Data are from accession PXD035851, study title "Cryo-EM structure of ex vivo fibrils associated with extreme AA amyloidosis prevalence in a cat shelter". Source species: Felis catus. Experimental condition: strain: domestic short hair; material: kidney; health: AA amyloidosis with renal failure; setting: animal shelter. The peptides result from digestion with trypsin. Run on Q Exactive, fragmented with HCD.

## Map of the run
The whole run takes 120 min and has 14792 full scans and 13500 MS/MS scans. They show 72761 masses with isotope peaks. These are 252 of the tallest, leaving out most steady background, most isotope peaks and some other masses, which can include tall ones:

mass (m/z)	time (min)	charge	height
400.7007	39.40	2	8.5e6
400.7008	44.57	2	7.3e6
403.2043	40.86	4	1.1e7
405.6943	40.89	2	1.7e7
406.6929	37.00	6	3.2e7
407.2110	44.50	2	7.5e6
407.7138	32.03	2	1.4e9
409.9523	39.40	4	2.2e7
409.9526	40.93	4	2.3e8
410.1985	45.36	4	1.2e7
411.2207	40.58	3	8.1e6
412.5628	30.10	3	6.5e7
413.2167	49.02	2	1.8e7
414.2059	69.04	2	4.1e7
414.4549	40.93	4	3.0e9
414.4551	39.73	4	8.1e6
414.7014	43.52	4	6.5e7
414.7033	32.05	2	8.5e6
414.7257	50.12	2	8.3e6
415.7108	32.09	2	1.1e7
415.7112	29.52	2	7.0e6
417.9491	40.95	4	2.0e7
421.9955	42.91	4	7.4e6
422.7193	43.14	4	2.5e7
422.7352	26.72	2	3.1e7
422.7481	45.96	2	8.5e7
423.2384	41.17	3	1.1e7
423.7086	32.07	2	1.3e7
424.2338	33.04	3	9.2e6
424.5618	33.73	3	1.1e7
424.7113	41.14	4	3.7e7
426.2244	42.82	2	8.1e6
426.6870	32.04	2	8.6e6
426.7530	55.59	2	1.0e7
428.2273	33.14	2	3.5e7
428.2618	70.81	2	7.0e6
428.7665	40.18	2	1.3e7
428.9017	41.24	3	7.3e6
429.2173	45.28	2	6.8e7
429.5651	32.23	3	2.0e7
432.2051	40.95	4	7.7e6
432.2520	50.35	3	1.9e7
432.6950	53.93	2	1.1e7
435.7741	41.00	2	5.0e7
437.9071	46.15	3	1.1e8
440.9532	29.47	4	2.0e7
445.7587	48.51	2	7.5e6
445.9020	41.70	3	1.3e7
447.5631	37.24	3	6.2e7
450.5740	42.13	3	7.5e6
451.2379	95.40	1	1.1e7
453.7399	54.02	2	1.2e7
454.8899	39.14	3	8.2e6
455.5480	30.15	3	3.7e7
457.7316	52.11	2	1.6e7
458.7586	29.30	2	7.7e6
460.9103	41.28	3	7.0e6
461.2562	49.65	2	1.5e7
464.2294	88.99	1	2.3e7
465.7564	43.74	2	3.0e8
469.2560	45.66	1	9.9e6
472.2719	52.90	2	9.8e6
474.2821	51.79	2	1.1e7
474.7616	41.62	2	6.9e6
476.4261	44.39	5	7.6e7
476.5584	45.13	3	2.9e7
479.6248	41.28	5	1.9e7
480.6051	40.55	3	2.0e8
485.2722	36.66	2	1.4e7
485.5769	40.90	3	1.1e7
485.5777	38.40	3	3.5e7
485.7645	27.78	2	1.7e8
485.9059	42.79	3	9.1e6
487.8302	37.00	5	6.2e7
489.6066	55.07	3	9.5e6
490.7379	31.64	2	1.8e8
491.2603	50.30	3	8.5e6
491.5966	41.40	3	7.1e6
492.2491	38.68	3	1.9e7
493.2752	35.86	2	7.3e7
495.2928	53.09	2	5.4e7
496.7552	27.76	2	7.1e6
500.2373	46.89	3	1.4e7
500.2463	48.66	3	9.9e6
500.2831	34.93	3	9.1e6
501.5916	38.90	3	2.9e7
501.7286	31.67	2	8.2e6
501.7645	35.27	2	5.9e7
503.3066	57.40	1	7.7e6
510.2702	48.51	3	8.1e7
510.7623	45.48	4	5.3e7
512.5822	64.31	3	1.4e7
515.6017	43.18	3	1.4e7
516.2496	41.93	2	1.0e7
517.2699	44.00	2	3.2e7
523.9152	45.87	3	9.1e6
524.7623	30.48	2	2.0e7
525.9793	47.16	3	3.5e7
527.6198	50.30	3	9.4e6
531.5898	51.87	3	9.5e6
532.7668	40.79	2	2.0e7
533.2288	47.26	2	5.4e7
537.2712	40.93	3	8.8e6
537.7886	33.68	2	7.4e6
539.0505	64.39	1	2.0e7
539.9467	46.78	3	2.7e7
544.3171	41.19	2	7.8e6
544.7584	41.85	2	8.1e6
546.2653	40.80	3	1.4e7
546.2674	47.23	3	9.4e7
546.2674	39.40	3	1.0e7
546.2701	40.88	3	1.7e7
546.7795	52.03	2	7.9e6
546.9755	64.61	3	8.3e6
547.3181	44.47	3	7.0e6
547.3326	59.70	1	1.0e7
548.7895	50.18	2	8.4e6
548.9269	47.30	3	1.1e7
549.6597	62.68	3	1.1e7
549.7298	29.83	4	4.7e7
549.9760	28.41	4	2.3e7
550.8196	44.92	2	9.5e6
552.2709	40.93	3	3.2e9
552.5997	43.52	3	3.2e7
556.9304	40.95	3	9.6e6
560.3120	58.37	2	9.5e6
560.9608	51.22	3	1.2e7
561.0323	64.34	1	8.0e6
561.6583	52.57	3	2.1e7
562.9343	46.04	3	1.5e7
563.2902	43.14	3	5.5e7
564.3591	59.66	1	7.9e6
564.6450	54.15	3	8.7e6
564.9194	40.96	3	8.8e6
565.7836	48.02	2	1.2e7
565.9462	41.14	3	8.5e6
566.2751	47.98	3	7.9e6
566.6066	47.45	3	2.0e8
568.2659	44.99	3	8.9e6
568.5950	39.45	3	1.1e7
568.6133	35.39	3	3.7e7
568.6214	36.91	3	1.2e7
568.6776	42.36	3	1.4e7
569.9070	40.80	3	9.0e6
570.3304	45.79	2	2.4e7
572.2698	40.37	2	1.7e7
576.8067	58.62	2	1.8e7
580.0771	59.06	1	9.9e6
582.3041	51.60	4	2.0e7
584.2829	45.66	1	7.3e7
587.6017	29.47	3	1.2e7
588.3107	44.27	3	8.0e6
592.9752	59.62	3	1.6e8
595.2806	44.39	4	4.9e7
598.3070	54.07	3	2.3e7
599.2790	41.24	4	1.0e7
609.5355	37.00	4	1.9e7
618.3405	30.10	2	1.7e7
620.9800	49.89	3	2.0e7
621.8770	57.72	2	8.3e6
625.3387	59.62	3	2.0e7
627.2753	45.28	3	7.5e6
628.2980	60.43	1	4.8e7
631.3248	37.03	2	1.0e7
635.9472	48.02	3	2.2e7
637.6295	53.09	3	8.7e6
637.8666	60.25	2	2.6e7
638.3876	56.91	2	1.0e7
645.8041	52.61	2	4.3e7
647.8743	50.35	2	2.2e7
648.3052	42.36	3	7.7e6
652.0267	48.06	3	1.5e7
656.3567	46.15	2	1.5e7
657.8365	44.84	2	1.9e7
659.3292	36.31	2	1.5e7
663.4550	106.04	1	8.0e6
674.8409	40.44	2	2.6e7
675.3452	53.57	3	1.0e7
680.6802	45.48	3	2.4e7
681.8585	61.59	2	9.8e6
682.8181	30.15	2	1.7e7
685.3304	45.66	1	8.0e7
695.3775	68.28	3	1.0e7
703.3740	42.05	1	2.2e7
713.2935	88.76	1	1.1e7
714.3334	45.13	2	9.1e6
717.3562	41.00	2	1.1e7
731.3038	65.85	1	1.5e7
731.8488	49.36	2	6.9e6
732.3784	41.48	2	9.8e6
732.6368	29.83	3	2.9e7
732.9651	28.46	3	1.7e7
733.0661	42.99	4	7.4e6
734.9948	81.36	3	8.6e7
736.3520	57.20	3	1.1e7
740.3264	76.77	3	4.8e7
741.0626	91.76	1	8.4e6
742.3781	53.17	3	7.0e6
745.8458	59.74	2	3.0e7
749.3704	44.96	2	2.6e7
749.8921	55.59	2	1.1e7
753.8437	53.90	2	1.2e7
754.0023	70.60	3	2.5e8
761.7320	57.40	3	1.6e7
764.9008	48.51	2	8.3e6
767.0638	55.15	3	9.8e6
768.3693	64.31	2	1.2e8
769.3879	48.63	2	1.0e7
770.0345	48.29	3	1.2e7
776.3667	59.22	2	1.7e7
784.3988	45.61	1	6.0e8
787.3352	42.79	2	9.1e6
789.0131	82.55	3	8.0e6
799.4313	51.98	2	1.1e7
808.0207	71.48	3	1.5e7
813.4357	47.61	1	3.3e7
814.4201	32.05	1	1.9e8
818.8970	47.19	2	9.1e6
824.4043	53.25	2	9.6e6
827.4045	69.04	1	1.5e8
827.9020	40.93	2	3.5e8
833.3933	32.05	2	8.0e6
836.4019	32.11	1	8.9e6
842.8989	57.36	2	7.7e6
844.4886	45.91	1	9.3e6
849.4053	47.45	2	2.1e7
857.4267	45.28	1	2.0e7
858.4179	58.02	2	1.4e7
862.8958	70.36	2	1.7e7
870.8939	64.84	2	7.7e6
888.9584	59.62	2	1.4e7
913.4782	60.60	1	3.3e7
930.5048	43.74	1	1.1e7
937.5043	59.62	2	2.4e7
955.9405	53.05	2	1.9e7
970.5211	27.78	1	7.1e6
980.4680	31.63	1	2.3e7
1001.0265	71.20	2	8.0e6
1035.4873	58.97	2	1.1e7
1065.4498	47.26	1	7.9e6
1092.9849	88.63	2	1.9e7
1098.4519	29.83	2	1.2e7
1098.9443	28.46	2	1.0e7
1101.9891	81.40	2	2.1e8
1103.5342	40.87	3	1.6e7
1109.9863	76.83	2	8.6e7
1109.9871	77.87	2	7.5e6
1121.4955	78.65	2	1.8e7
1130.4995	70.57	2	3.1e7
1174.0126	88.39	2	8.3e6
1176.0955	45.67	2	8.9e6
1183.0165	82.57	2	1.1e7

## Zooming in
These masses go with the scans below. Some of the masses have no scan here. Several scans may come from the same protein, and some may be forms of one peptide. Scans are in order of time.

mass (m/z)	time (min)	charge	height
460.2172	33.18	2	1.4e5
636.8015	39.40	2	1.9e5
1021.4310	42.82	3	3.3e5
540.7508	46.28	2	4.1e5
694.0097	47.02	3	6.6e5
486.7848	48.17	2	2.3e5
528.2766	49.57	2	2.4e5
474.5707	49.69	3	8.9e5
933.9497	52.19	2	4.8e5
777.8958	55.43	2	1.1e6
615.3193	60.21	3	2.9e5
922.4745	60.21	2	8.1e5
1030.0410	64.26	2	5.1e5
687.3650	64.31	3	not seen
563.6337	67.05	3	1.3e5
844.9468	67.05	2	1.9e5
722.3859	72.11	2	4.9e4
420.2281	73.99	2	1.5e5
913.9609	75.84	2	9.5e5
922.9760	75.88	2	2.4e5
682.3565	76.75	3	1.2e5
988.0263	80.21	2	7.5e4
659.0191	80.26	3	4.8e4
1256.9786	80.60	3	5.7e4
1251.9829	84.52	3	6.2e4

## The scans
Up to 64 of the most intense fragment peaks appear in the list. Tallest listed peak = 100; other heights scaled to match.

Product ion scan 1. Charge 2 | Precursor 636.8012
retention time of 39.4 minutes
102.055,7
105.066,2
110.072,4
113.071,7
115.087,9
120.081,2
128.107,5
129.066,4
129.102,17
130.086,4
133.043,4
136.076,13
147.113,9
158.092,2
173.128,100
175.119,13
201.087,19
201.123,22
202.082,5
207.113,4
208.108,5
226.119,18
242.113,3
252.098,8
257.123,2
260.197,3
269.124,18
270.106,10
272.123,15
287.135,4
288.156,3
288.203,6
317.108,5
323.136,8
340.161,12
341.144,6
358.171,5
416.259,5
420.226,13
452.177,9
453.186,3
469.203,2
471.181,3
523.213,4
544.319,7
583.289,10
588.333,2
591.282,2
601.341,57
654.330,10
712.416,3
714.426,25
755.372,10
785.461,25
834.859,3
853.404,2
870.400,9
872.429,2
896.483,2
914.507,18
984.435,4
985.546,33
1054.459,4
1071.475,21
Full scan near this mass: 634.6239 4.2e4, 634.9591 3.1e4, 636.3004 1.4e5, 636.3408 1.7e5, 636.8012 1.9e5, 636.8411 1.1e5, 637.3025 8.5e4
Best match: SISNDTAYC[Carbamidomethyl]IK selected as M+1
Conf.: 0.99
Other possibilities: none close
Annotated peaks: y1+ +K at 147.11, y2+ +I at 260.20, y3+ +C[Carbamidomethyl] at 420.23, y4+ +Y at 583.29, y5+ +A at 654.33, y6+ +T at 755.37, y7+ +D at 870.40, y8+ +N at 984.44, y9+ +S at 1071.48, b2+ +SI at 201.12, b3+ +S at 288.16, y1-H2O+ at 129.10, y1-NH3+ at 130.09, y9-NH3+ at 1054.46, a2+ at 173.13, int SND at 317.11, imm. C(cam) at 133.04, imm. Y at 136.08

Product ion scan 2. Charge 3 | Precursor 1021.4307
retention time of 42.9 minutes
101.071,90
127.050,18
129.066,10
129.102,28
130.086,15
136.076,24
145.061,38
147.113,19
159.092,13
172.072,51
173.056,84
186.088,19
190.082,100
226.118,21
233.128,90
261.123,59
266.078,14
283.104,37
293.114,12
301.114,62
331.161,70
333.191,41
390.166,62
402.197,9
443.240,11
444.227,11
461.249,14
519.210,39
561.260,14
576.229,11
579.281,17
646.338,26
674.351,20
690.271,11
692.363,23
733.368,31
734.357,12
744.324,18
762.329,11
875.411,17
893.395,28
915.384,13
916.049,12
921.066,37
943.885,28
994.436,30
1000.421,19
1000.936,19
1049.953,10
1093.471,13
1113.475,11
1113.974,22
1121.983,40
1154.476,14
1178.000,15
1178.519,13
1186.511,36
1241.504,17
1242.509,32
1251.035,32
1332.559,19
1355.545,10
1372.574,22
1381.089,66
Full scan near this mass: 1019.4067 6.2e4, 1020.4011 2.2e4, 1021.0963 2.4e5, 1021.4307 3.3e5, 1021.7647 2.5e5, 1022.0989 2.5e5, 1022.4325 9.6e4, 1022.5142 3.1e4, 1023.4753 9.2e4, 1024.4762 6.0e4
Best match: DGQPYEEGSVIKENC[Carbamidomethyl]NSC[Carbamidomethyl]TC[Carbamidomethyl]SGQQWK selected as M+1
Conf.: 0.99
Other possibilities: none close
Annotated peaks: y1+ +K at 147.11, y2+ +W at 333.19, y3+ +Q at 461.25, y5+ +GQ at 646.34, y6+ +S at 733.37, y7+ +C[Carbamidomethyl] at 893.40, y8+ +T at 994.44, y9+ +C[Carbamidomethyl] at 1154.48, y10+ +S at 1241.50, y11+ +N at 1355.55, y15++ at 943.89, y16++ +I at 1000.42, y17++ +V at 1049.95, y18++ +S at 1093.47, y19++ +G at 1121.98, y20++ +E at 1186.51, y21++ +E at 1251.04, y22++ +Y at 1332.56, y23++ +P at 1381.09, b2+ +DG at 173.06, b3+ +Q at 301.11, b6+ +PYE at 690.27, y1-H2O+ at 129.10, y1-NH3+ at 130.09, y3-H2O+ at 443.24, y3-NH3+ at 444.23, y19-NH3++ at 1113.48, y20-NH3++ at 1178.00, y21-NH3++ at 1242.51, y23-NH3++ at 1372.57, b3-H2O+ at 283.10, a2+ at 145.06, int GQ at 186.09, int QP at 226.12, int PY-CO at 233.13, int PY at 261.12, int YE at 293.11, int PYE at 390.17, int PYEE at 519.21, int PYEEG at 576.23, imm. Q at 101.07, imm. Y at 136.08, imm. W at 159.09, y19-NH3++ iso1 at 1113.97

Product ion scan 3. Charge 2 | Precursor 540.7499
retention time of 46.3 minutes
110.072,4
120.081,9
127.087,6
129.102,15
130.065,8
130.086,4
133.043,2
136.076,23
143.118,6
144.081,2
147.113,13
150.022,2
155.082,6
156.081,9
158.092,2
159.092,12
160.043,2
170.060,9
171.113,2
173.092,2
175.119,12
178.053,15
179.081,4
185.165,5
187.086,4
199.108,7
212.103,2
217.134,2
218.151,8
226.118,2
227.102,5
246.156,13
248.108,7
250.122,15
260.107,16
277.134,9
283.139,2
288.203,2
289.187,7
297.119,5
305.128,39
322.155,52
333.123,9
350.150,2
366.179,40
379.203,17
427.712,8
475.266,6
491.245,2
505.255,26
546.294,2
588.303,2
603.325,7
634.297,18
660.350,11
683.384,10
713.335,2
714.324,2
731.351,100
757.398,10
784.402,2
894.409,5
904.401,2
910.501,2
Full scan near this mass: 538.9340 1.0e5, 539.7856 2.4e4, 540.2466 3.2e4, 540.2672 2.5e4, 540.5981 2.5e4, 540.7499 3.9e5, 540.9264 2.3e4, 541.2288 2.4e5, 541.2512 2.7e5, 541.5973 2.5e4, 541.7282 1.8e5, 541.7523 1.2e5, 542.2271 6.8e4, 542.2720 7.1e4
Best match: WYPEGC[Carbamidomethyl]LR
Conf.: 0.99
Other possibilities: none close
Annotated peaks: y1+ +R at 175.12, y2+ +L at 288.20, y4+ +GC[Carbamidomethyl] at 505.26, y5+ +E at 634.30, y6+ +P at 731.35, y6++ at 366.18, y7+ +Y at 894.41, b2+ +WY at 350.15, y1-NH3+ at 158.09, y6-H2O+ at 713.34, y6-NH3+ at 714.32, a2+ at 322.16, int PE-CO at 199.11, int PE at 227.10, imm. C(cam) at 133.04, imm. Y at 136.08, imm. W at 159.09

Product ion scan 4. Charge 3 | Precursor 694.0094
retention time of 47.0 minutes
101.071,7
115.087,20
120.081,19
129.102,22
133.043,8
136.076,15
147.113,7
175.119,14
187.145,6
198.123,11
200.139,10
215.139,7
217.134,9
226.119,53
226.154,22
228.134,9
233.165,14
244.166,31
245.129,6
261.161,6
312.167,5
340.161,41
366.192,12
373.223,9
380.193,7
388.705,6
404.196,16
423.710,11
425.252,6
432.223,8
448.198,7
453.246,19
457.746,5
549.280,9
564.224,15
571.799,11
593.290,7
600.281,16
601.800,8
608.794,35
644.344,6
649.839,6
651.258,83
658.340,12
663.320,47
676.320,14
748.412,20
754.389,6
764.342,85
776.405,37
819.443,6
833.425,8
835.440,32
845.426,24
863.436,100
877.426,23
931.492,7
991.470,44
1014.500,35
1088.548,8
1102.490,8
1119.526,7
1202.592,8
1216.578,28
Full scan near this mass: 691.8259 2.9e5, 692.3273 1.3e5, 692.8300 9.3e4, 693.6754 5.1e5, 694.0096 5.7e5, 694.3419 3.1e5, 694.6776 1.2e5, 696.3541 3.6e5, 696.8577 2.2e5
Best match: GRYTANLSPQNLISC[Carbamidomethyl]C[Carbamidomethyl]PK selected as M+1
Conf.: 0.99
Other possibilities: none close
Annotated peaks: y1+ +K at 147.11, y2+ +P at 244.17, y3+ +C[Carbamidomethyl] at 404.20, y4+ +C[Carbamidomethyl] at 564.22, y5+ +S at 651.26, y6+ +I at 764.34, y7+ +L at 877.43, y8+ +N at 991.47, y9+ +Q at 1119.53, y10+ +P at 1216.58, y10++ at 608.79, b5+ at 549.28, b6+ +N at 663.32, b7+ +L at 776.41, b7++ at 388.71, b8+ +S at 863.44, b8++ at 432.22, b10+ +PQ at 1088.55, b11+ +N at 1202.59, b11++ at 601.80, b12++ +L at 658.34, y1-H2O+ at 129.10, y2-H2O+ at 226.15, y10-NH3++ at 600.28, b7-NH3++ at 380.19, b8-H2O+ at 845.43, b8-NH3++ at 423.71, b11-NH3++ at 593.29, a7+ at 748.41, a8+ at 835.44, int PQ-CO at 198.12, int NL-CO at 200.14, int PQ at 226.12, int NL at 228.13, int PQN at 340.16, int PQNL at 453.25, imm. Q at 101.07, imm. C(cam) at 133.04, imm. Y at 136.08

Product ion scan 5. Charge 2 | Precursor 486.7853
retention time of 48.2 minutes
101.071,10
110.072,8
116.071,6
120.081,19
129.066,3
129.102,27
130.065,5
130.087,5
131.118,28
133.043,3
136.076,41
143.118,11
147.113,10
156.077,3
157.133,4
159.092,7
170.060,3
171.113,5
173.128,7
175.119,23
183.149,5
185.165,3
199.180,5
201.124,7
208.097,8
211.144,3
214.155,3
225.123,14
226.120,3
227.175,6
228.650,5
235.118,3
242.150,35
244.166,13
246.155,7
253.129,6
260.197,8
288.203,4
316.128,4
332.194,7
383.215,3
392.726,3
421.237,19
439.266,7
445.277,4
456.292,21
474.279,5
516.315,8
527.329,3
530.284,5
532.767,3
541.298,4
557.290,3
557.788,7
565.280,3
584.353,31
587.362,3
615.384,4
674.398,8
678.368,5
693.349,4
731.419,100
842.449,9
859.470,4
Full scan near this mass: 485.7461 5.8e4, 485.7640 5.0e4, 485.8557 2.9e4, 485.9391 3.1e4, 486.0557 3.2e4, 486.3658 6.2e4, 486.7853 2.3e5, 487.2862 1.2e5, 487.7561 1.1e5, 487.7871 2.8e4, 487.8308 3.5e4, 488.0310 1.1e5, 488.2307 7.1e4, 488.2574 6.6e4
Best match: IQFGAPLAR
Conf.: 0.99
Other possibilities: none close
Annotated peaks: y1+ +R at 175.12, y2+ +A at 246.16, y4+ +PL at 456.29, y4++ at 228.65, y5+ +A at 527.33, y6+ +G at 584.35, y7+ +F at 731.42, y8+ +Q at 859.47, b2+ +IQ at 242.15, y4-NH3+ at 439.27, y8-NH3+ at 842.45, b2-NH3+ at 225.12, a2+ at 214.16, int GA at 129.07, int PL-CO at 183.15, int PL at 211.14, int GAP at 226.12, imm. Q at 101.07, imm. F at 120.08

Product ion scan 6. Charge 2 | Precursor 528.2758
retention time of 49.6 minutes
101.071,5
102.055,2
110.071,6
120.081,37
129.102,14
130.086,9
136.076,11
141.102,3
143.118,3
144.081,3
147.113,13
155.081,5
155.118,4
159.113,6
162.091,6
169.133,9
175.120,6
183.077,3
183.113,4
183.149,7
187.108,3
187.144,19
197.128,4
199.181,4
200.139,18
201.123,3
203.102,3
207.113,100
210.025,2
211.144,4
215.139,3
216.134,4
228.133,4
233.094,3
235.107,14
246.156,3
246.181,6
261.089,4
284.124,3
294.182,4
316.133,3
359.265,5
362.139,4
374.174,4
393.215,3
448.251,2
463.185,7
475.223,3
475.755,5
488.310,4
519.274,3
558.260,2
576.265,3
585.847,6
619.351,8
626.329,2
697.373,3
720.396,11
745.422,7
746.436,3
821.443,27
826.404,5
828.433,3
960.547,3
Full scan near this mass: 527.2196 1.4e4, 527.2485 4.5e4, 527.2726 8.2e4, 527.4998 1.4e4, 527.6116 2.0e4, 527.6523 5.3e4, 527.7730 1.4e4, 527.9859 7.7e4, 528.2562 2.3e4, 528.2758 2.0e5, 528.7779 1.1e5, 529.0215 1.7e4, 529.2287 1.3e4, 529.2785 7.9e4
Best match: SFTTMELVK
Conf.: 0.99
Other possibilities: none close
Annotated peaks: y1+ +K at 147.11, y2+ +V at 246.18, y3+ +L at 359.27, y4+ +E at 488.31, y5+ +M at 619.35, y6+ +T at 720.40, y7+ +T at 821.44, b2+ +SF at 235.11, y1-H2O+ at 129.10, y1-NH3+ at 130.09, y8-H2O++ at 475.76, a2+ at 207.11, precursor-H2O++ at 519.27, int TT at 203.10, int TM at 233.09, int ME at 261.09, int TME at 362.14, int MEL at 374.17, int TTME at 463.19, int TMEL at 475.22, imm. E at 102.06, imm. F at 120.08

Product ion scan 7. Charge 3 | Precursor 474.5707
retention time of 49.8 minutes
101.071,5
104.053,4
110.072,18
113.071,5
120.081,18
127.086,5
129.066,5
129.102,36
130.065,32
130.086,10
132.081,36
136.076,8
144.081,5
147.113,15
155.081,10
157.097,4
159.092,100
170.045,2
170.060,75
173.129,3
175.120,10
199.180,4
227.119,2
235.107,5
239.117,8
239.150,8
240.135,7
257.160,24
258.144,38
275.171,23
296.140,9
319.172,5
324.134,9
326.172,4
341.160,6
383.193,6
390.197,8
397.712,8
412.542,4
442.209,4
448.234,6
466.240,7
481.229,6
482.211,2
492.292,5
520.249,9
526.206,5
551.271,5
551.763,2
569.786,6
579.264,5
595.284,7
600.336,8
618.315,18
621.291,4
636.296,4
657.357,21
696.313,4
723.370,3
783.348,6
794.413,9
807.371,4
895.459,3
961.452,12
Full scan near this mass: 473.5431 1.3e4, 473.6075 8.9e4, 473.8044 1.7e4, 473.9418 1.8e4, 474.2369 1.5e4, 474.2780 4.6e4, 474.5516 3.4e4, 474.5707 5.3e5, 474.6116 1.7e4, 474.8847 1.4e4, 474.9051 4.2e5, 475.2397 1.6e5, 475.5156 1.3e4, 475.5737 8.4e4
Best match: WPGWTHGPLDQK
Conf.: 0.99
Other possibilities: none close
Annotated peaks: y1+ +K at 147.11, y2+ +Q at 275.17, y3+ +D at 390.20, y5+ +PL at 600.34, y6+ +G at 657.36, y7+ +H at 794.41, y7++ at 397.71, y8+ +T at 895.46, y8++ at 448.23, y10++ +GW at 569.79, y11++ +P at 618.32, y11+++ at 412.54, b3+ +WPG at 341.16, y1-H2O+ at 129.10, y1-NH3+ at 130.09, y2-H2O+ at 257.16, y2-NH3+ at 258.14, int PLD at 326.17, int GPLD at 383.19, int PGWT at 442.21, int GWTH at 482.21, int PGWTH at 579.26, imm. Q at 101.07, imm. H at 110.07, imm. W at 159.09

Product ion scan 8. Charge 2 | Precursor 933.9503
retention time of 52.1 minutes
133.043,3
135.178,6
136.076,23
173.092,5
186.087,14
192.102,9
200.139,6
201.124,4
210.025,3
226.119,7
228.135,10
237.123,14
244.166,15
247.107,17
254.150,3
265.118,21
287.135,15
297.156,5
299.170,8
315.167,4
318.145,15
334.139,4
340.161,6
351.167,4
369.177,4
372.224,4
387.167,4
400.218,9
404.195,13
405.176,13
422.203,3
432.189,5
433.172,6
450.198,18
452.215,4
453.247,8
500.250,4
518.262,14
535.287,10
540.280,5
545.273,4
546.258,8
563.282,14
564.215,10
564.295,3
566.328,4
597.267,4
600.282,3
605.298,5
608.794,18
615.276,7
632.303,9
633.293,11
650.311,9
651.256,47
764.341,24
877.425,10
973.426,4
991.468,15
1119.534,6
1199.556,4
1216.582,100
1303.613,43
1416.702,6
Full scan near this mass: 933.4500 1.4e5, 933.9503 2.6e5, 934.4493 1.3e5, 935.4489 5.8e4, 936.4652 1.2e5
Best match: YTANLSPQNLISC[Carbamidomethyl]C[Carbamidomethyl]PK selected as M+1
Conf.: 0.99
Other possibilities: none close
Annotated peaks: y2+ +PK at 244.17, y3+ +C[Carbamidomethyl] at 404.20, y5+ +SC[Carbamidomethyl] at 651.26, y6+ +I at 764.34, y7+ +L at 877.43, y8+ +N at 991.47, y9+ +Q at 1119.53, y10+ +P at 1216.58, y10++ at 608.79, y11+ +S at 1303.61, y12+ +L at 1416.70, b2+ +YT at 265.12, b4+ +AN at 450.20, b5+ +L at 563.28, b6+ +S at 650.31, y3-NH3+ at 387.17, y10-NH3+ at 1199.56, y10-NH3++ at 600.28, b2-H2O+ at 247.11, b3-H2O+ at 318.15, b4-H2O+ at 432.19, b4-NH3+ at 433.17, b5-H2O+ at 545.27, b5-NH3+ at 546.26, b6-H2O+ at 632.30, b6-NH3+ at 633.29, a2+ at 237.12, a4+ at 422.20, a5+ at 535.29, int TA at 173.09, int AN at 186.09, int NL-CO at 200.14, int LS at 201.12, int PQ at 226.12, int NL at 228.14, int TAN at 287.14, int NLS-H2O at 297.16, int ANL at 299.17, int NLS at 315.17, int PQN at 340.16, int TANL at 400.22, int PQNL at 453.25, int PQNLI at 566.33, imm. C(cam) at 133.04, imm. Y at 136.08

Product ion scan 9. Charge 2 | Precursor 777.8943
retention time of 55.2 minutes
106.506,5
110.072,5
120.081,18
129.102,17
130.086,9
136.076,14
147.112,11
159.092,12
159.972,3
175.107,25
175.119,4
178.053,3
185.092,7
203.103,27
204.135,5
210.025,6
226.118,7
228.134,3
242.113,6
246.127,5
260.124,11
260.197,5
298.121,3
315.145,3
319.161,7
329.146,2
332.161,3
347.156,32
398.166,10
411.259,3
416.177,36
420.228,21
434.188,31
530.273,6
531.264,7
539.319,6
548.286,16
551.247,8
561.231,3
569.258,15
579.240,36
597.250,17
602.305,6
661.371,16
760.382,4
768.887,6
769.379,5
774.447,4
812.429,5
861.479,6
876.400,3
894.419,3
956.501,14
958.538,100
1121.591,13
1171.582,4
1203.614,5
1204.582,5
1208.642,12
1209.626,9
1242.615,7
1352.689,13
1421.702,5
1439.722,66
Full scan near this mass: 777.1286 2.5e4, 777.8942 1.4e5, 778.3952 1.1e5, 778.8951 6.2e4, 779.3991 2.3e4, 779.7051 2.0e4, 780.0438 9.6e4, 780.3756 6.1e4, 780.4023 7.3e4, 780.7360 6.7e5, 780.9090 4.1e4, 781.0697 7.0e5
Best match: TTSFC[Carbamidomethyl]LKGEVLDGK
Conf.: 0.35
Other possibilities: none close
Annotated peaks: y1+ +K at 147.11, y2+ +G at 204.14, y3+ +D at 319.16, y12+ at 1352.69, b2+ +TT at 203.10, y1-H2O+ at 129.10, y1-NH3+ at 130.09, b2-H2O+ at 185.09, a2+ at 175.11, precursor-H2O++ at 768.89, precursor-NH3++ at 769.38, imm. F at 120.08

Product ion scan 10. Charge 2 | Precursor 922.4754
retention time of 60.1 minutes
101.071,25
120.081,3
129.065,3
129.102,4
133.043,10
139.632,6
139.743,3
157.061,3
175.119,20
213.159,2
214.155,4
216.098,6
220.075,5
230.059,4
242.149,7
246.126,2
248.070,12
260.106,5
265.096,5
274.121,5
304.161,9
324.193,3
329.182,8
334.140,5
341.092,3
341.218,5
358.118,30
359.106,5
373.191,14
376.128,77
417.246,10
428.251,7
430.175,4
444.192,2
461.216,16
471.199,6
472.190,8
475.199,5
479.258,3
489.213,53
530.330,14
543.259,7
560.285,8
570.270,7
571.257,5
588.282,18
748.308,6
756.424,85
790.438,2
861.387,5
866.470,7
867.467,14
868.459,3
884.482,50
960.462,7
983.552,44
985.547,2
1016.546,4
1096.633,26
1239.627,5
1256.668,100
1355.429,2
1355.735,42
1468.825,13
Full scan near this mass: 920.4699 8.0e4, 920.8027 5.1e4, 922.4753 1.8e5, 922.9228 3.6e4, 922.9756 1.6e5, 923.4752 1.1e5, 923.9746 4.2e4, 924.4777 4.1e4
Best match: C[Carbamidomethyl]SQLVC[Carbamidomethyl]LVQPELIER
Conf.: 0.99
Other possibilities: none close
Annotated peaks: y1+ +R at 175.12, y2+ +E at 304.16, y3+ +I at 417.25, y4+ +L at 530.33, y6+ +PE at 756.42, y7+ +Q at 884.48, y8+ +V at 983.55, y9+ +L at 1096.63, y10+ +C[Carbamidomethyl] at 1256.67, y11+ +V at 1355.74, y12+ +L at 1468.83, b2+ +C[Carbamidomethyl]S at 248.07, b3+ +Q at 376.13, b4+ +L at 489.21, b5+ +V at 588.28, b6+ +C[Carbamidomethyl] at 748.31, b8+ +LV at 960.46, y7-H2O+ at 866.47, b2-H2O+ at 230.06, b3-H2O+ at 358.12, b3-NH3+ at 359.11, b4-H2O+ at 471.20, b4-NH3+ at 472.19, b5-H2O+ at 570.27, b5-NH3+ at 571.26, a1+ at 133.04, a2+ at 220.08, a4+ at 461.22, a5+ at 560.29, int LV at 213.16, int QL-CO at 214.16, int SQ at 216.10, int QL at 242.15, int C[Carbamidomethyl]L-CO at 246.13, int VC[Carbamidomethyl] at 260.11, int C[Carbamidomethyl]L at 274.12, int SQL at 329.18, int QLV at 341.22, int LVC[Carbamidomethyl] at 373.19, int SQLV at 428.25, imm. Q at 101.07

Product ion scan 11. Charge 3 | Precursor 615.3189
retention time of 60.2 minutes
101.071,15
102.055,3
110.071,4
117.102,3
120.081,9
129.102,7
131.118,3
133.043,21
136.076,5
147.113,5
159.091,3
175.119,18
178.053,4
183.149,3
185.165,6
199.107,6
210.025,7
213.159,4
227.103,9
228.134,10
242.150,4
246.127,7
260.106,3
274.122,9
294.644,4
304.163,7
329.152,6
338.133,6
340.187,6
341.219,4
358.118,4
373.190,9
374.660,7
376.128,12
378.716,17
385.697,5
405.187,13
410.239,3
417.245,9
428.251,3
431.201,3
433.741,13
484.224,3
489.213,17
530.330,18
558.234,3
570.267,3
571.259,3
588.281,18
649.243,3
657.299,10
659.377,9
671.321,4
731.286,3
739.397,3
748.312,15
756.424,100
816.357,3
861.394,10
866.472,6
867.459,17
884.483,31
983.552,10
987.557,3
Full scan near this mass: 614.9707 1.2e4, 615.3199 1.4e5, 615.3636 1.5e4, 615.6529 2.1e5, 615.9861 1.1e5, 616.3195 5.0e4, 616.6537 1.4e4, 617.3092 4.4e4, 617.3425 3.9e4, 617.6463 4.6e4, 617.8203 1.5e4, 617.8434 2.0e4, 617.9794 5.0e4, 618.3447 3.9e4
Same neutral mass as scan 10, at another charge and at about the same time. Recurring here: scan 10's b6+, y1+, y2+, y3+, y4+, y6+, y7+ and y8+.
Best match: C[Carbamidomethyl]SQLVC[Carbamidomethyl]LVQPELIER
Conf.: 0.99
Other possibilities: none close
Annotated peaks: y1+ +R at 175.12, y2+ +E at 304.16, y3+ +I at 417.25, y4+ +L at 530.33, y5+ +E at 659.38, y6+ +P at 756.42, y6++ at 378.72, y7+ +Q at 884.48, y8+ +V at 983.55, b3+ +C[Carbamidomethyl]SQ at 376.13, b4+ +L at 489.21, b5+ +V at 588.28, b6+ +C[Carbamidomethyl] at 748.31, b7+ +L at 861.39, y6-NH3+ at 739.40, y7-H2O+ at 866.47, y7-NH3+ at 867.46, y7-H2O++ at 433.74, b3-H2O+ at 358.12, b5-H2O+ at 570.27, b5-NH3+ at 571.26, b6-NH3+ at 731.29, a1+ at 133.04, int LV-CO at 185.17, int PE-CO at 199.11, int LV at 213.16, int PE at 227.10, int VQ at 228.13, int QL at 242.15, int C[Carbamidomethyl]L-CO at 246.13, int VC[Carbamidomethyl] at 260.11, int C[Carbamidomethyl]L at 274.12, int PEL at 340.19, int QLV at 341.22, int LVC[Carbamidomethyl] at 373.19, int SQLV at 428.25, imm. Q at 101.07, imm. E at 102.06

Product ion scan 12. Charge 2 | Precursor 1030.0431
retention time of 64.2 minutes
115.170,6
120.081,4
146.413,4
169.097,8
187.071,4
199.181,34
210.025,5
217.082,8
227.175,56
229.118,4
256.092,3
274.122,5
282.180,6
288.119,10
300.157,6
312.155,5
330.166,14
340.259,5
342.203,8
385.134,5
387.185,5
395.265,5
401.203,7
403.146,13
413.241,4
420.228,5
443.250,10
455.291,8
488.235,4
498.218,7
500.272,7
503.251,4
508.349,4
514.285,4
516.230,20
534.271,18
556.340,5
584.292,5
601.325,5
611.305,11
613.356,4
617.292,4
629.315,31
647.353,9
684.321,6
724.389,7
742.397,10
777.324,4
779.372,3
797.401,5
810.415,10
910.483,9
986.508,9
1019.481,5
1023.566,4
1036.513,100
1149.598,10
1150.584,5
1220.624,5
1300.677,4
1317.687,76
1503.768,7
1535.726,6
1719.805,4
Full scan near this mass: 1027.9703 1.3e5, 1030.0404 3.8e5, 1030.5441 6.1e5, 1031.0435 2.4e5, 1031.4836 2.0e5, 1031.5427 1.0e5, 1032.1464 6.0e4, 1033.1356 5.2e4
Best match: ILIDTGEPAIPEYINC[Carbamidomethyl]LK
Conf.: 0.99
Other possibilities: none close
Annotated peaks: y3+ +C[Carbamidomethyl]LK at 420.23, y4+ +N at 534.27, y5+ +I at 647.35, y6+ +Y at 810.42, y8+ +PE at 1036.51, y9+ +I at 1149.60, y10+ +A at 1220.62, y11+ +P at 1317.69, y13+ +GE at 1503.77, y15+ +DT at 1719.81, b2+ +IL at 227.18, b3+ +I at 340.26, b4+ +D at 455.29, b5+ +T at 556.34, b6+ +G at 613.36, b7+ +E at 742.40, b9+ +PA at 910.48, b10+ +I at 1023.57, y8-NH3+ at 1019.48, b7-H2O+ at 724.39, a2+ at 199.18, int PA at 169.10, int GE at 187.07, int DT at 217.08, int ID at 229.12, int C[Carbamidomethyl]L at 274.12, int PAI at 282.18, int TGE at 288.12, int IDT-H2O at 312.16, int IDT at 330.17, int LID at 342.20, int IDTG at 387.19, int DTGE at 403.15, int LIDT at 443.25, int IPEY at 503.25, int PEYIN at 617.29, int PEYINC[Carbamidomethyl] at 777.32

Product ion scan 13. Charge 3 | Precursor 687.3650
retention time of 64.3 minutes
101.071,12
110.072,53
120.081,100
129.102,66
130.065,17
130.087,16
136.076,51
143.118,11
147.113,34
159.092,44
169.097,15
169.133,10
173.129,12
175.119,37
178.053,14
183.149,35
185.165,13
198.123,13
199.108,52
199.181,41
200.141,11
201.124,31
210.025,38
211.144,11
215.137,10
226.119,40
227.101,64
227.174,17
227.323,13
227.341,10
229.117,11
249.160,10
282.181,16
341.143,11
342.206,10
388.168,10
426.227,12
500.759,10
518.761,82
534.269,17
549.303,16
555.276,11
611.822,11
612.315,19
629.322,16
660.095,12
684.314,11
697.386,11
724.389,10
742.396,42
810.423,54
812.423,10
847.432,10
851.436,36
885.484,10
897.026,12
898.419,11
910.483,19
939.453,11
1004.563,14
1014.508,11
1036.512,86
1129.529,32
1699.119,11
Best match: ILIDTGEPAIPEYINC[Carbamidomethyl]LK selected as M+1
Conf.: 0.90
Other possibilities: none close
Annotated peaks: y1+ +K at 147.11, y4+ +NC[Carbamidomethyl]L at 534.27, y6+ +YI at 810.42, y7+ +E at 939.45, y8+ +P at 1036.51, y8++ at 518.76, b2+ +IL at 227.17, b7+ at 742.40, b9+ +PA at 910.48, y1-H2O+ at 129.10, y1-NH3+ at 130.09, b7-H2O+ at 724.39, a2+ at 199.18, int PAI at 282.18, imm. Y at 136.08

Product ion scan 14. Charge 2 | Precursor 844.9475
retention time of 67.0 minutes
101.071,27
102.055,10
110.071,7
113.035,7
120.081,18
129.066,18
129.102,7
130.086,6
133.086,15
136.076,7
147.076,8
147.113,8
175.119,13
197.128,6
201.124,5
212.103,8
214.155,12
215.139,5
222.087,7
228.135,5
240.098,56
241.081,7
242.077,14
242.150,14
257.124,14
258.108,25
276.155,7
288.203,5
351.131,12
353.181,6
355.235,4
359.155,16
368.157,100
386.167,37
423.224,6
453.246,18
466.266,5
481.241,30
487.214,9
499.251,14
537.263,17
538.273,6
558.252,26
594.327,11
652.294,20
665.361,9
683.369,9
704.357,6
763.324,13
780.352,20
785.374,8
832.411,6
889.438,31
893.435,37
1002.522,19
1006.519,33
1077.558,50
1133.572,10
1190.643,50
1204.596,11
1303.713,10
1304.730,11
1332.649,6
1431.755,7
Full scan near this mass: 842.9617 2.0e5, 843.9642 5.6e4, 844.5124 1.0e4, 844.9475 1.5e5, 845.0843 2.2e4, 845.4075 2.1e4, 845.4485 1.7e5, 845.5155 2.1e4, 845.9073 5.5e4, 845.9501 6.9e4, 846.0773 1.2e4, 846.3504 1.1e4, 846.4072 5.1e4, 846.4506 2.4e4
Best match: EQQILALLQDNFEK
Conf.: 0.99
Other possibilities: none close
Annotated peaks: y1+ +K at 147.11, y2+ +E at 276.16, y3+ +F at 423.22, y4+ +N at 537.26, y5+ +D at 652.29, y6+ +Q at 780.35, y7+ +L at 893.44, y8+ +L at 1006.52, y9+ +A at 1077.56, y10+ +L at 1190.64, b2+ +EQ at 258.11, b3+ +Q at 386.17, b4+ +I at 499.25, b6+ +LA at 683.37, y1-H2O+ at 129.10, y1-NH3+ at 130.09, y6-NH3+ at 763.32, b2-H2O+ at 240.10, b2-NH3+ at 241.08, b3-H2O+ at 368.16, b4-H2O+ at 481.24, b5-H2O+ at 594.33, b6-H2O+ at 665.36, a1+ at 102.06, int QI-CO at 214.16, int QI at 242.15, int QQ at 257.12, int QIL at 355.24, imm. Q at 101.07, imm. F at 120.08

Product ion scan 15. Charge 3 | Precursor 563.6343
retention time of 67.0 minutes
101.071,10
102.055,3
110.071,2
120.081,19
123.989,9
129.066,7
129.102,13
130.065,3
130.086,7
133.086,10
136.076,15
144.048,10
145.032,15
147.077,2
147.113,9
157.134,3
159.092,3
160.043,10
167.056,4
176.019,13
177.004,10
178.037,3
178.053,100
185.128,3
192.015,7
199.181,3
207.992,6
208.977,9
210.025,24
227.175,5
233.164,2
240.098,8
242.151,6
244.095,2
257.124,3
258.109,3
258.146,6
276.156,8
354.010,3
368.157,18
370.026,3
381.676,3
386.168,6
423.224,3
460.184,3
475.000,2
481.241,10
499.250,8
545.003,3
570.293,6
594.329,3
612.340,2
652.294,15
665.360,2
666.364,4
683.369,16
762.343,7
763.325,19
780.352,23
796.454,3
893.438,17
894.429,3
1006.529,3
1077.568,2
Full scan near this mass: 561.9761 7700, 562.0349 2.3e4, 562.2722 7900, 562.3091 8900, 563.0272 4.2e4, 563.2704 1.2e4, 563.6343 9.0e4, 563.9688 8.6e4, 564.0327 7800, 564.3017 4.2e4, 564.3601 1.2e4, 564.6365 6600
The same neutral mass as scan 14, at another charge and at about the same time. The peaks in common include that scan's y1+, y2+, y3+, y5+, y6+, y7+, y8+ and y9+.
Best match: EQQILALLQDNFEK
Conf.: 0.99
Other possibilities: none close
Annotated peaks: y1+ +K at 147.11, y2+ +E at 276.16, y3+ +F at 423.22, y5+ +DN at 652.29, y6+ +Q at 780.35, y7+ +L at 893.44, y8+ +L at 1006.53, y9+ +A at 1077.57, b2+ +EQ at 258.11, b3+ +Q at 386.17, b4+ +I at 499.25, b5+ +L at 612.34, b6+ +A at 683.37, b7+ +L at 796.45, y1-H2O+ at 129.10, y1-NH3+ at 130.09, y2-H2O+ at 258.15, y6-H2O+ at 762.34, y6-NH3+ at 763.33, y6-H2O++ at 381.68, b2-H2O+ at 240.10, b3-H2O+ at 368.16, b4-H2O+ at 481.24, b5-H2O+ at 594.33, b6-H2O+ at 665.36, a1+ at 102.06, imm. Q at 101.07, imm. F at 120.08

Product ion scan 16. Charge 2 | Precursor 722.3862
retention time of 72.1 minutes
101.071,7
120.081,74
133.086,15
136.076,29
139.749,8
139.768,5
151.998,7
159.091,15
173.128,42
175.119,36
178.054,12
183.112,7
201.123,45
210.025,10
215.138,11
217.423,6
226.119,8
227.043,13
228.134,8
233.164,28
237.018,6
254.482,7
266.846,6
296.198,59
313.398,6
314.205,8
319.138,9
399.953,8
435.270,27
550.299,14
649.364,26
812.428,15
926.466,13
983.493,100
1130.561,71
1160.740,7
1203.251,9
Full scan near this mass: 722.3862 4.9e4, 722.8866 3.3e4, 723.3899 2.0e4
Best match: LSLFGNYVDIFR
Conf.: 0.99
Other possibilities: none close
Annotated peaks: y1+ +R at 175.12, y3+ +IF at 435.27, y4+ +D at 550.30, y5+ +V at 649.36, y6+ +Y at 812.43, y7+ +N at 926.47, y8+ +G at 983.49, y9+ +F at 1130.56, b2+ +LS at 201.12, b3+ +L at 314.21, b2-H2O+ at 183.11, b3-H2O+ at 296.20, a2+ at 173.13, int FGN at 319.14, imm. F at 120.08, imm. Y at 136.08

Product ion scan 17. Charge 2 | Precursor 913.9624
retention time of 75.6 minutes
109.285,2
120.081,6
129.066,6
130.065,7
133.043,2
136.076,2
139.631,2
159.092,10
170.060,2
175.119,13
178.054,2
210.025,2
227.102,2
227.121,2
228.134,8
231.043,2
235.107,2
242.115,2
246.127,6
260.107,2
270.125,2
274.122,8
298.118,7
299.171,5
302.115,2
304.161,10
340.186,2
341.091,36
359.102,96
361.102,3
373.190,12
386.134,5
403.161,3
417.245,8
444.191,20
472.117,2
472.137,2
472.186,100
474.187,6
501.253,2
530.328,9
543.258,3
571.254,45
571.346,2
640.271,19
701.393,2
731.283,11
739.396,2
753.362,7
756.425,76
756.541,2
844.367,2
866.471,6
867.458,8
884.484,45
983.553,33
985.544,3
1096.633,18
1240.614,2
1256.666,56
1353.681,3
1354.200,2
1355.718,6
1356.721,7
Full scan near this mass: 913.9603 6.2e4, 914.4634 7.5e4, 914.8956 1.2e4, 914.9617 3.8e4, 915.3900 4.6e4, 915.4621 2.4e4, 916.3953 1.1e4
Relative to scan 11, this peptide measures about 17.02 Da lighter. The peaks in common include scan 11's y1+, y2+, y3+, y4+, y6+, y7+ and y8+. Moved by the same mass: that scan's b3+ to 359.10, b4+ to 472.19, b5+ to 571.25, b6+ to 731.28, b7+ to 844.37.
Best match: C[Pyro-carbamidomethyl]SQLVC[Carbamidomethyl]LVQPELIER
Conf.: 0.75
Other possibilities: none close
Annotated peaks: y1+ +R at 175.12, y2+ +E at 304.16, y3+ +I at 417.25, y4+ +L at 530.33, y6+ +PE at 756.43, y7+ +Q at 884.48, y8+ +V at 983.55, y9+ +L at 1096.63, y10+ +C[Carbamidomethyl] at 1256.67, b2+ +C[Pyro-carbamidomethyl]S at 231.04, b3+ +Q at 359.10, b4+ +L at 472.19, b5+ +V at 571.25, b6+ +C[Carbamidomethyl] at 731.28, b7+ +L at 844.37, y6-NH3+ at 739.40, y7-H2O+ at 866.47, y7-NH3+ at 867.46, b3-H2O+ at 341.09, a4+ at 444.19, a5+ at 543.26, int PE at 227.10, int VQ at 228.13, int C[Carbamidomethyl]L-CO at 246.13, int VC[Carbamidomethyl] at 260.11, int C[Carbamidomethyl]L at 274.12, int PEL at 340.19, int LVC[Carbamidomethyl] at 373.19, imm. C(cam) at 133.04

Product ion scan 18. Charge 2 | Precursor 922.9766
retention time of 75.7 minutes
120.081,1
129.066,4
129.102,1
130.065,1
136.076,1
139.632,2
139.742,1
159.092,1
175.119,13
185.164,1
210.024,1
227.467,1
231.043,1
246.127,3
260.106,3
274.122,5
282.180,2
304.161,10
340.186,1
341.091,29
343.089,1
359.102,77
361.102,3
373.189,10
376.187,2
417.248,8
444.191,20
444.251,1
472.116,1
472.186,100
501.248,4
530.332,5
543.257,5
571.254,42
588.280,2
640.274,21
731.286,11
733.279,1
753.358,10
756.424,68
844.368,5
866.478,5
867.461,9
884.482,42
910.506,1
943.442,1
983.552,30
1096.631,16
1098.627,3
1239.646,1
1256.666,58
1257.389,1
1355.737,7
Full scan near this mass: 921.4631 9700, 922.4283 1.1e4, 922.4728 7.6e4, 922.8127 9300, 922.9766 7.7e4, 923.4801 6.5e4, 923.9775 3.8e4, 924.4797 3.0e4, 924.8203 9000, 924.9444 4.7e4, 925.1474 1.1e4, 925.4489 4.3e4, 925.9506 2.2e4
Best match: C[Carbamidomethyl]SQLVC[Carbamidomethyl]LVQPELIER selected as M+1
Conf.: 0.99
Other possibilities: none close
Annotated peaks: y1+ +R at 175.12, y2+ +E at 304.16, y3+ +I at 417.25, y4+ +L at 530.33, y6+ +PE at 756.42, y7+ +Q at 884.48, y8+ +V at 983.55, y9+ +L at 1096.63, y10+ +C[Carbamidomethyl] at 1256.67, y11+ +V at 1355.74, b5+ at 588.28, y7-H2O+ at 866.48, y7-NH3+ at 867.46, y10-NH3+ at 1239.65, b3-NH3+ at 359.10, b4-NH3+ at 472.19, b5-NH3+ at 571.25, b6-NH3+ at 731.29, b7-NH3+ at 844.37, b8-NH3+ at 943.44, int C[Carbamidomethyl]L-CO at 246.13, int VC[Carbamidomethyl] at 260.11, int C[Carbamidomethyl]L at 274.12, int PEL at 340.19, int LVC[Carbamidomethyl] at 373.19, int QLVC[Carbamidomethyl] at 501.25

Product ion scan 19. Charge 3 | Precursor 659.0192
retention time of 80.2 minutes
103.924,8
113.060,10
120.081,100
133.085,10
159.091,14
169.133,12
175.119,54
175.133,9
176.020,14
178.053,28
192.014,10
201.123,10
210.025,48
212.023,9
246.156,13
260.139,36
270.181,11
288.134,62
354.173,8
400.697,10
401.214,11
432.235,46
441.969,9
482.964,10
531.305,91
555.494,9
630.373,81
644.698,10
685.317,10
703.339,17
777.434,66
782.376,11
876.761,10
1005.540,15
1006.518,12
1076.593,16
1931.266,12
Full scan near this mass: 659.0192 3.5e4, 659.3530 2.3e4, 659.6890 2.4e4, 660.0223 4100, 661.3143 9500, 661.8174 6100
Best match: TWITNSPVADLFVVWAR
Conf.: 0.99
Other possibilities: none close
Annotated peaks: y1+ +R at 175.12, y2+ +A at 246.16, y3+ +W at 432.24, y4+ +V at 531.31, y5+ +V at 630.37, y6+ +F at 777.43, y8+ +DL at 1005.54, y9+ +A at 1076.59, b2+ +TW at 288.13, b3+ +I at 401.21, b6+ +TNS at 703.34, b7-H2O+ at 782.38, a2+ at 260.14, imm. F at 120.08, imm. W at 159.09

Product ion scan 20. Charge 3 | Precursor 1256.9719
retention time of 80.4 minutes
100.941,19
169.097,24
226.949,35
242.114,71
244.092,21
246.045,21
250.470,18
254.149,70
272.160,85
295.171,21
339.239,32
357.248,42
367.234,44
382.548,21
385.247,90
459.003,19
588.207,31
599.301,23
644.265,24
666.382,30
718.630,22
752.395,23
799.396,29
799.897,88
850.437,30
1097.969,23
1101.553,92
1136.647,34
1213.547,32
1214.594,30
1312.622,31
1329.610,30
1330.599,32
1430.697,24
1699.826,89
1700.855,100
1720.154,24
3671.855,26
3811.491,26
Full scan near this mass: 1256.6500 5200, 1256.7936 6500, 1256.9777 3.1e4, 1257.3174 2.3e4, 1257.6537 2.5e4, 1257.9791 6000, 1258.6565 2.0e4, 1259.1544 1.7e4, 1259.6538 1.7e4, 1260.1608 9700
Best match: LGTLPPSPM[Oxidation]LLSMN[Deamidated]EVTASLPATTDLPEFFIASYK
Conf.: 0.55
Other possibilities: none close
Annotated peaks: y9+ at 1101.55, y12+ +TDL at 1430.70, y15+ +PAT at 1699.83, y15++ at 850.44, b3+ +LGT at 272.16, b4+ +L at 385.25, b7+ +PPS at 666.38, b11+ at 1136.65, y11-NH3+ at 1312.62, b3-H2O+ at 254.15, b4-H2O+ at 367.23, a4+ at 357.25, int PA at 169.10, int PATTDL at 599.30

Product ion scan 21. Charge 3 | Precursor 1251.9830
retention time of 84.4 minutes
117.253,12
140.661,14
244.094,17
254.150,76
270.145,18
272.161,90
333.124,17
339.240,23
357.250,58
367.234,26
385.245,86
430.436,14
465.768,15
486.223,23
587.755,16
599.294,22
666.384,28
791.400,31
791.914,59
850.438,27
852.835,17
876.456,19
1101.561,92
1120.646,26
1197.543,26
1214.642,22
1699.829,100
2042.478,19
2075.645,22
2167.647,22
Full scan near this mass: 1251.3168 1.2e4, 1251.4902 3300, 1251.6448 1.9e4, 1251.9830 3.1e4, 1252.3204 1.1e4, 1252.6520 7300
Best match: LGTLPPSPMLLSMNEVTASLPATTDLPEFFIASYK selected as M+2
Conf.: 0.60
Other possibilities: none close
Annotated peaks: y9+ at 1101.56, y10+ +L at 1214.64, y15++ at 850.44, b3+ +LGT at 272.16, b4+ +L at 385.25, b7+ +PPS at 666.38, b11+ at 1120.65, b3-H2O+ at 254.15, b4-H2O+ at 367.23, b9-H2O+ at 876.46, a4+ at 357.25, int NE at 244.09, int PAT at 270.15, int SMN at 333.12, int PATTD at 486.22

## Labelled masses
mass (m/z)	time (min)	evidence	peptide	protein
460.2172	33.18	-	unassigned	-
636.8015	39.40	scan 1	SISNDTAYC[Carbamidomethyl]IK selected as M+1	LACTB2
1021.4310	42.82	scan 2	DGQPYEEGSVIKENC[Carbamidomethyl]NSC[Carbamidomethyl]TC[Carbamidomethyl]SGQQWK selected as M+1	TINAG
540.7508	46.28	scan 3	WYPEGC[Carbamidomethyl]LR	TINAG
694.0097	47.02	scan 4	GRYTANLSPQNLISC[Carbamidomethyl]C[Carbamidomethyl]PK selected as M+1	TINAG
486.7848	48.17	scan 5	IQFGAPLAR	GCDH
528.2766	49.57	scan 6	SFTTMELVK	LACTB2
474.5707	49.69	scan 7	WPGWTHGPLDQK	TINAG
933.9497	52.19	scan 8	YTANLSPQNLISC[Carbamidomethyl]C[Carbamidomethyl]PK selected as M+1	TINAG
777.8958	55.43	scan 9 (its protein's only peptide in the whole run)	TTSFC[Carbamidomethyl]LKGEVLDGK (only a guess)	RUNDC3A, if the peptide is right (rests on one peptide)
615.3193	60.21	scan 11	C[Carbamidomethyl]SQLVC[Carbamidomethyl]LVQPELIER	TINAG
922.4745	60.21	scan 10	C[Carbamidomethyl]SQLVC[Carbamidomethyl]LVQPELIER	TINAG
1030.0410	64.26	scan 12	ILIDTGEPAIPEYINC[Carbamidomethyl]LK	LACTB2
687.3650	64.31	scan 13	ILIDTGEPAIPEYINC[Carbamidomethyl]LK selected as M+1	LACTB2
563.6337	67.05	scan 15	EQQILALLQDNFEK	LACTB2
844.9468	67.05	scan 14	EQQILALLQDNFEK	LACTB2
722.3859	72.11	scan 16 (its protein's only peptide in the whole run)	LSLFGNYVDIFR	CEL (rests on one peptide)
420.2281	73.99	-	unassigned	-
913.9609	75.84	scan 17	C[Pyro-carbamidomethyl]SQLVC[Carbamidomethyl]LVQPELIER (uncertain)	TINAG, if the peptide is right
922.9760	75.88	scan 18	C[Carbamidomethyl]SQLVC[Carbamidomethyl]LVQPELIER selected as M+1	TINAG
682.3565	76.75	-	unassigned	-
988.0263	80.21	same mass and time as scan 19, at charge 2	TWITNSPVADLFVVWAR	GCDH
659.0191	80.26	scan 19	TWITNSPVADLFVVWAR	GCDH
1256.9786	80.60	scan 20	LGTLPPSPM[Oxidation]LLSMN[Deamidated]EVTASLPATTDLPEFFIASYK (uncertain)	TINAG, if the peptide is right
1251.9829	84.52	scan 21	LGTLPPSPMLLSMNEVTASLPATTDLPEFFIASYK selected as M+2 (uncertain)	TINAG, if the peptide is right

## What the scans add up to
- Scans 1, 6, 12, 13, 14 and 15: 4 peptides of Endoribonuclease LACTB2 (LACTB2, A0ABI7W6X0). These scans cover residues 43-60, 92-102 and 221-243 of its 357 residues.
- Scans 2, 3, 4, 7, 8, 10, 11 and 18: 6 peptides of SMB domain-containing protein (TINAG, A0ABI7X2L2). These scans cover residues 112-160, 224-235 and 259-276 of its 474 residues. Scans 17, 20 and 21 may belong here too.
- Scans 5 and 19: 2 peptides of Glutaryl-CoA dehydrogenase, mitochondrial (GCDH, A0ABI8ARR6). These scans cover residues 211-227 and 320-328 of its 451 residues.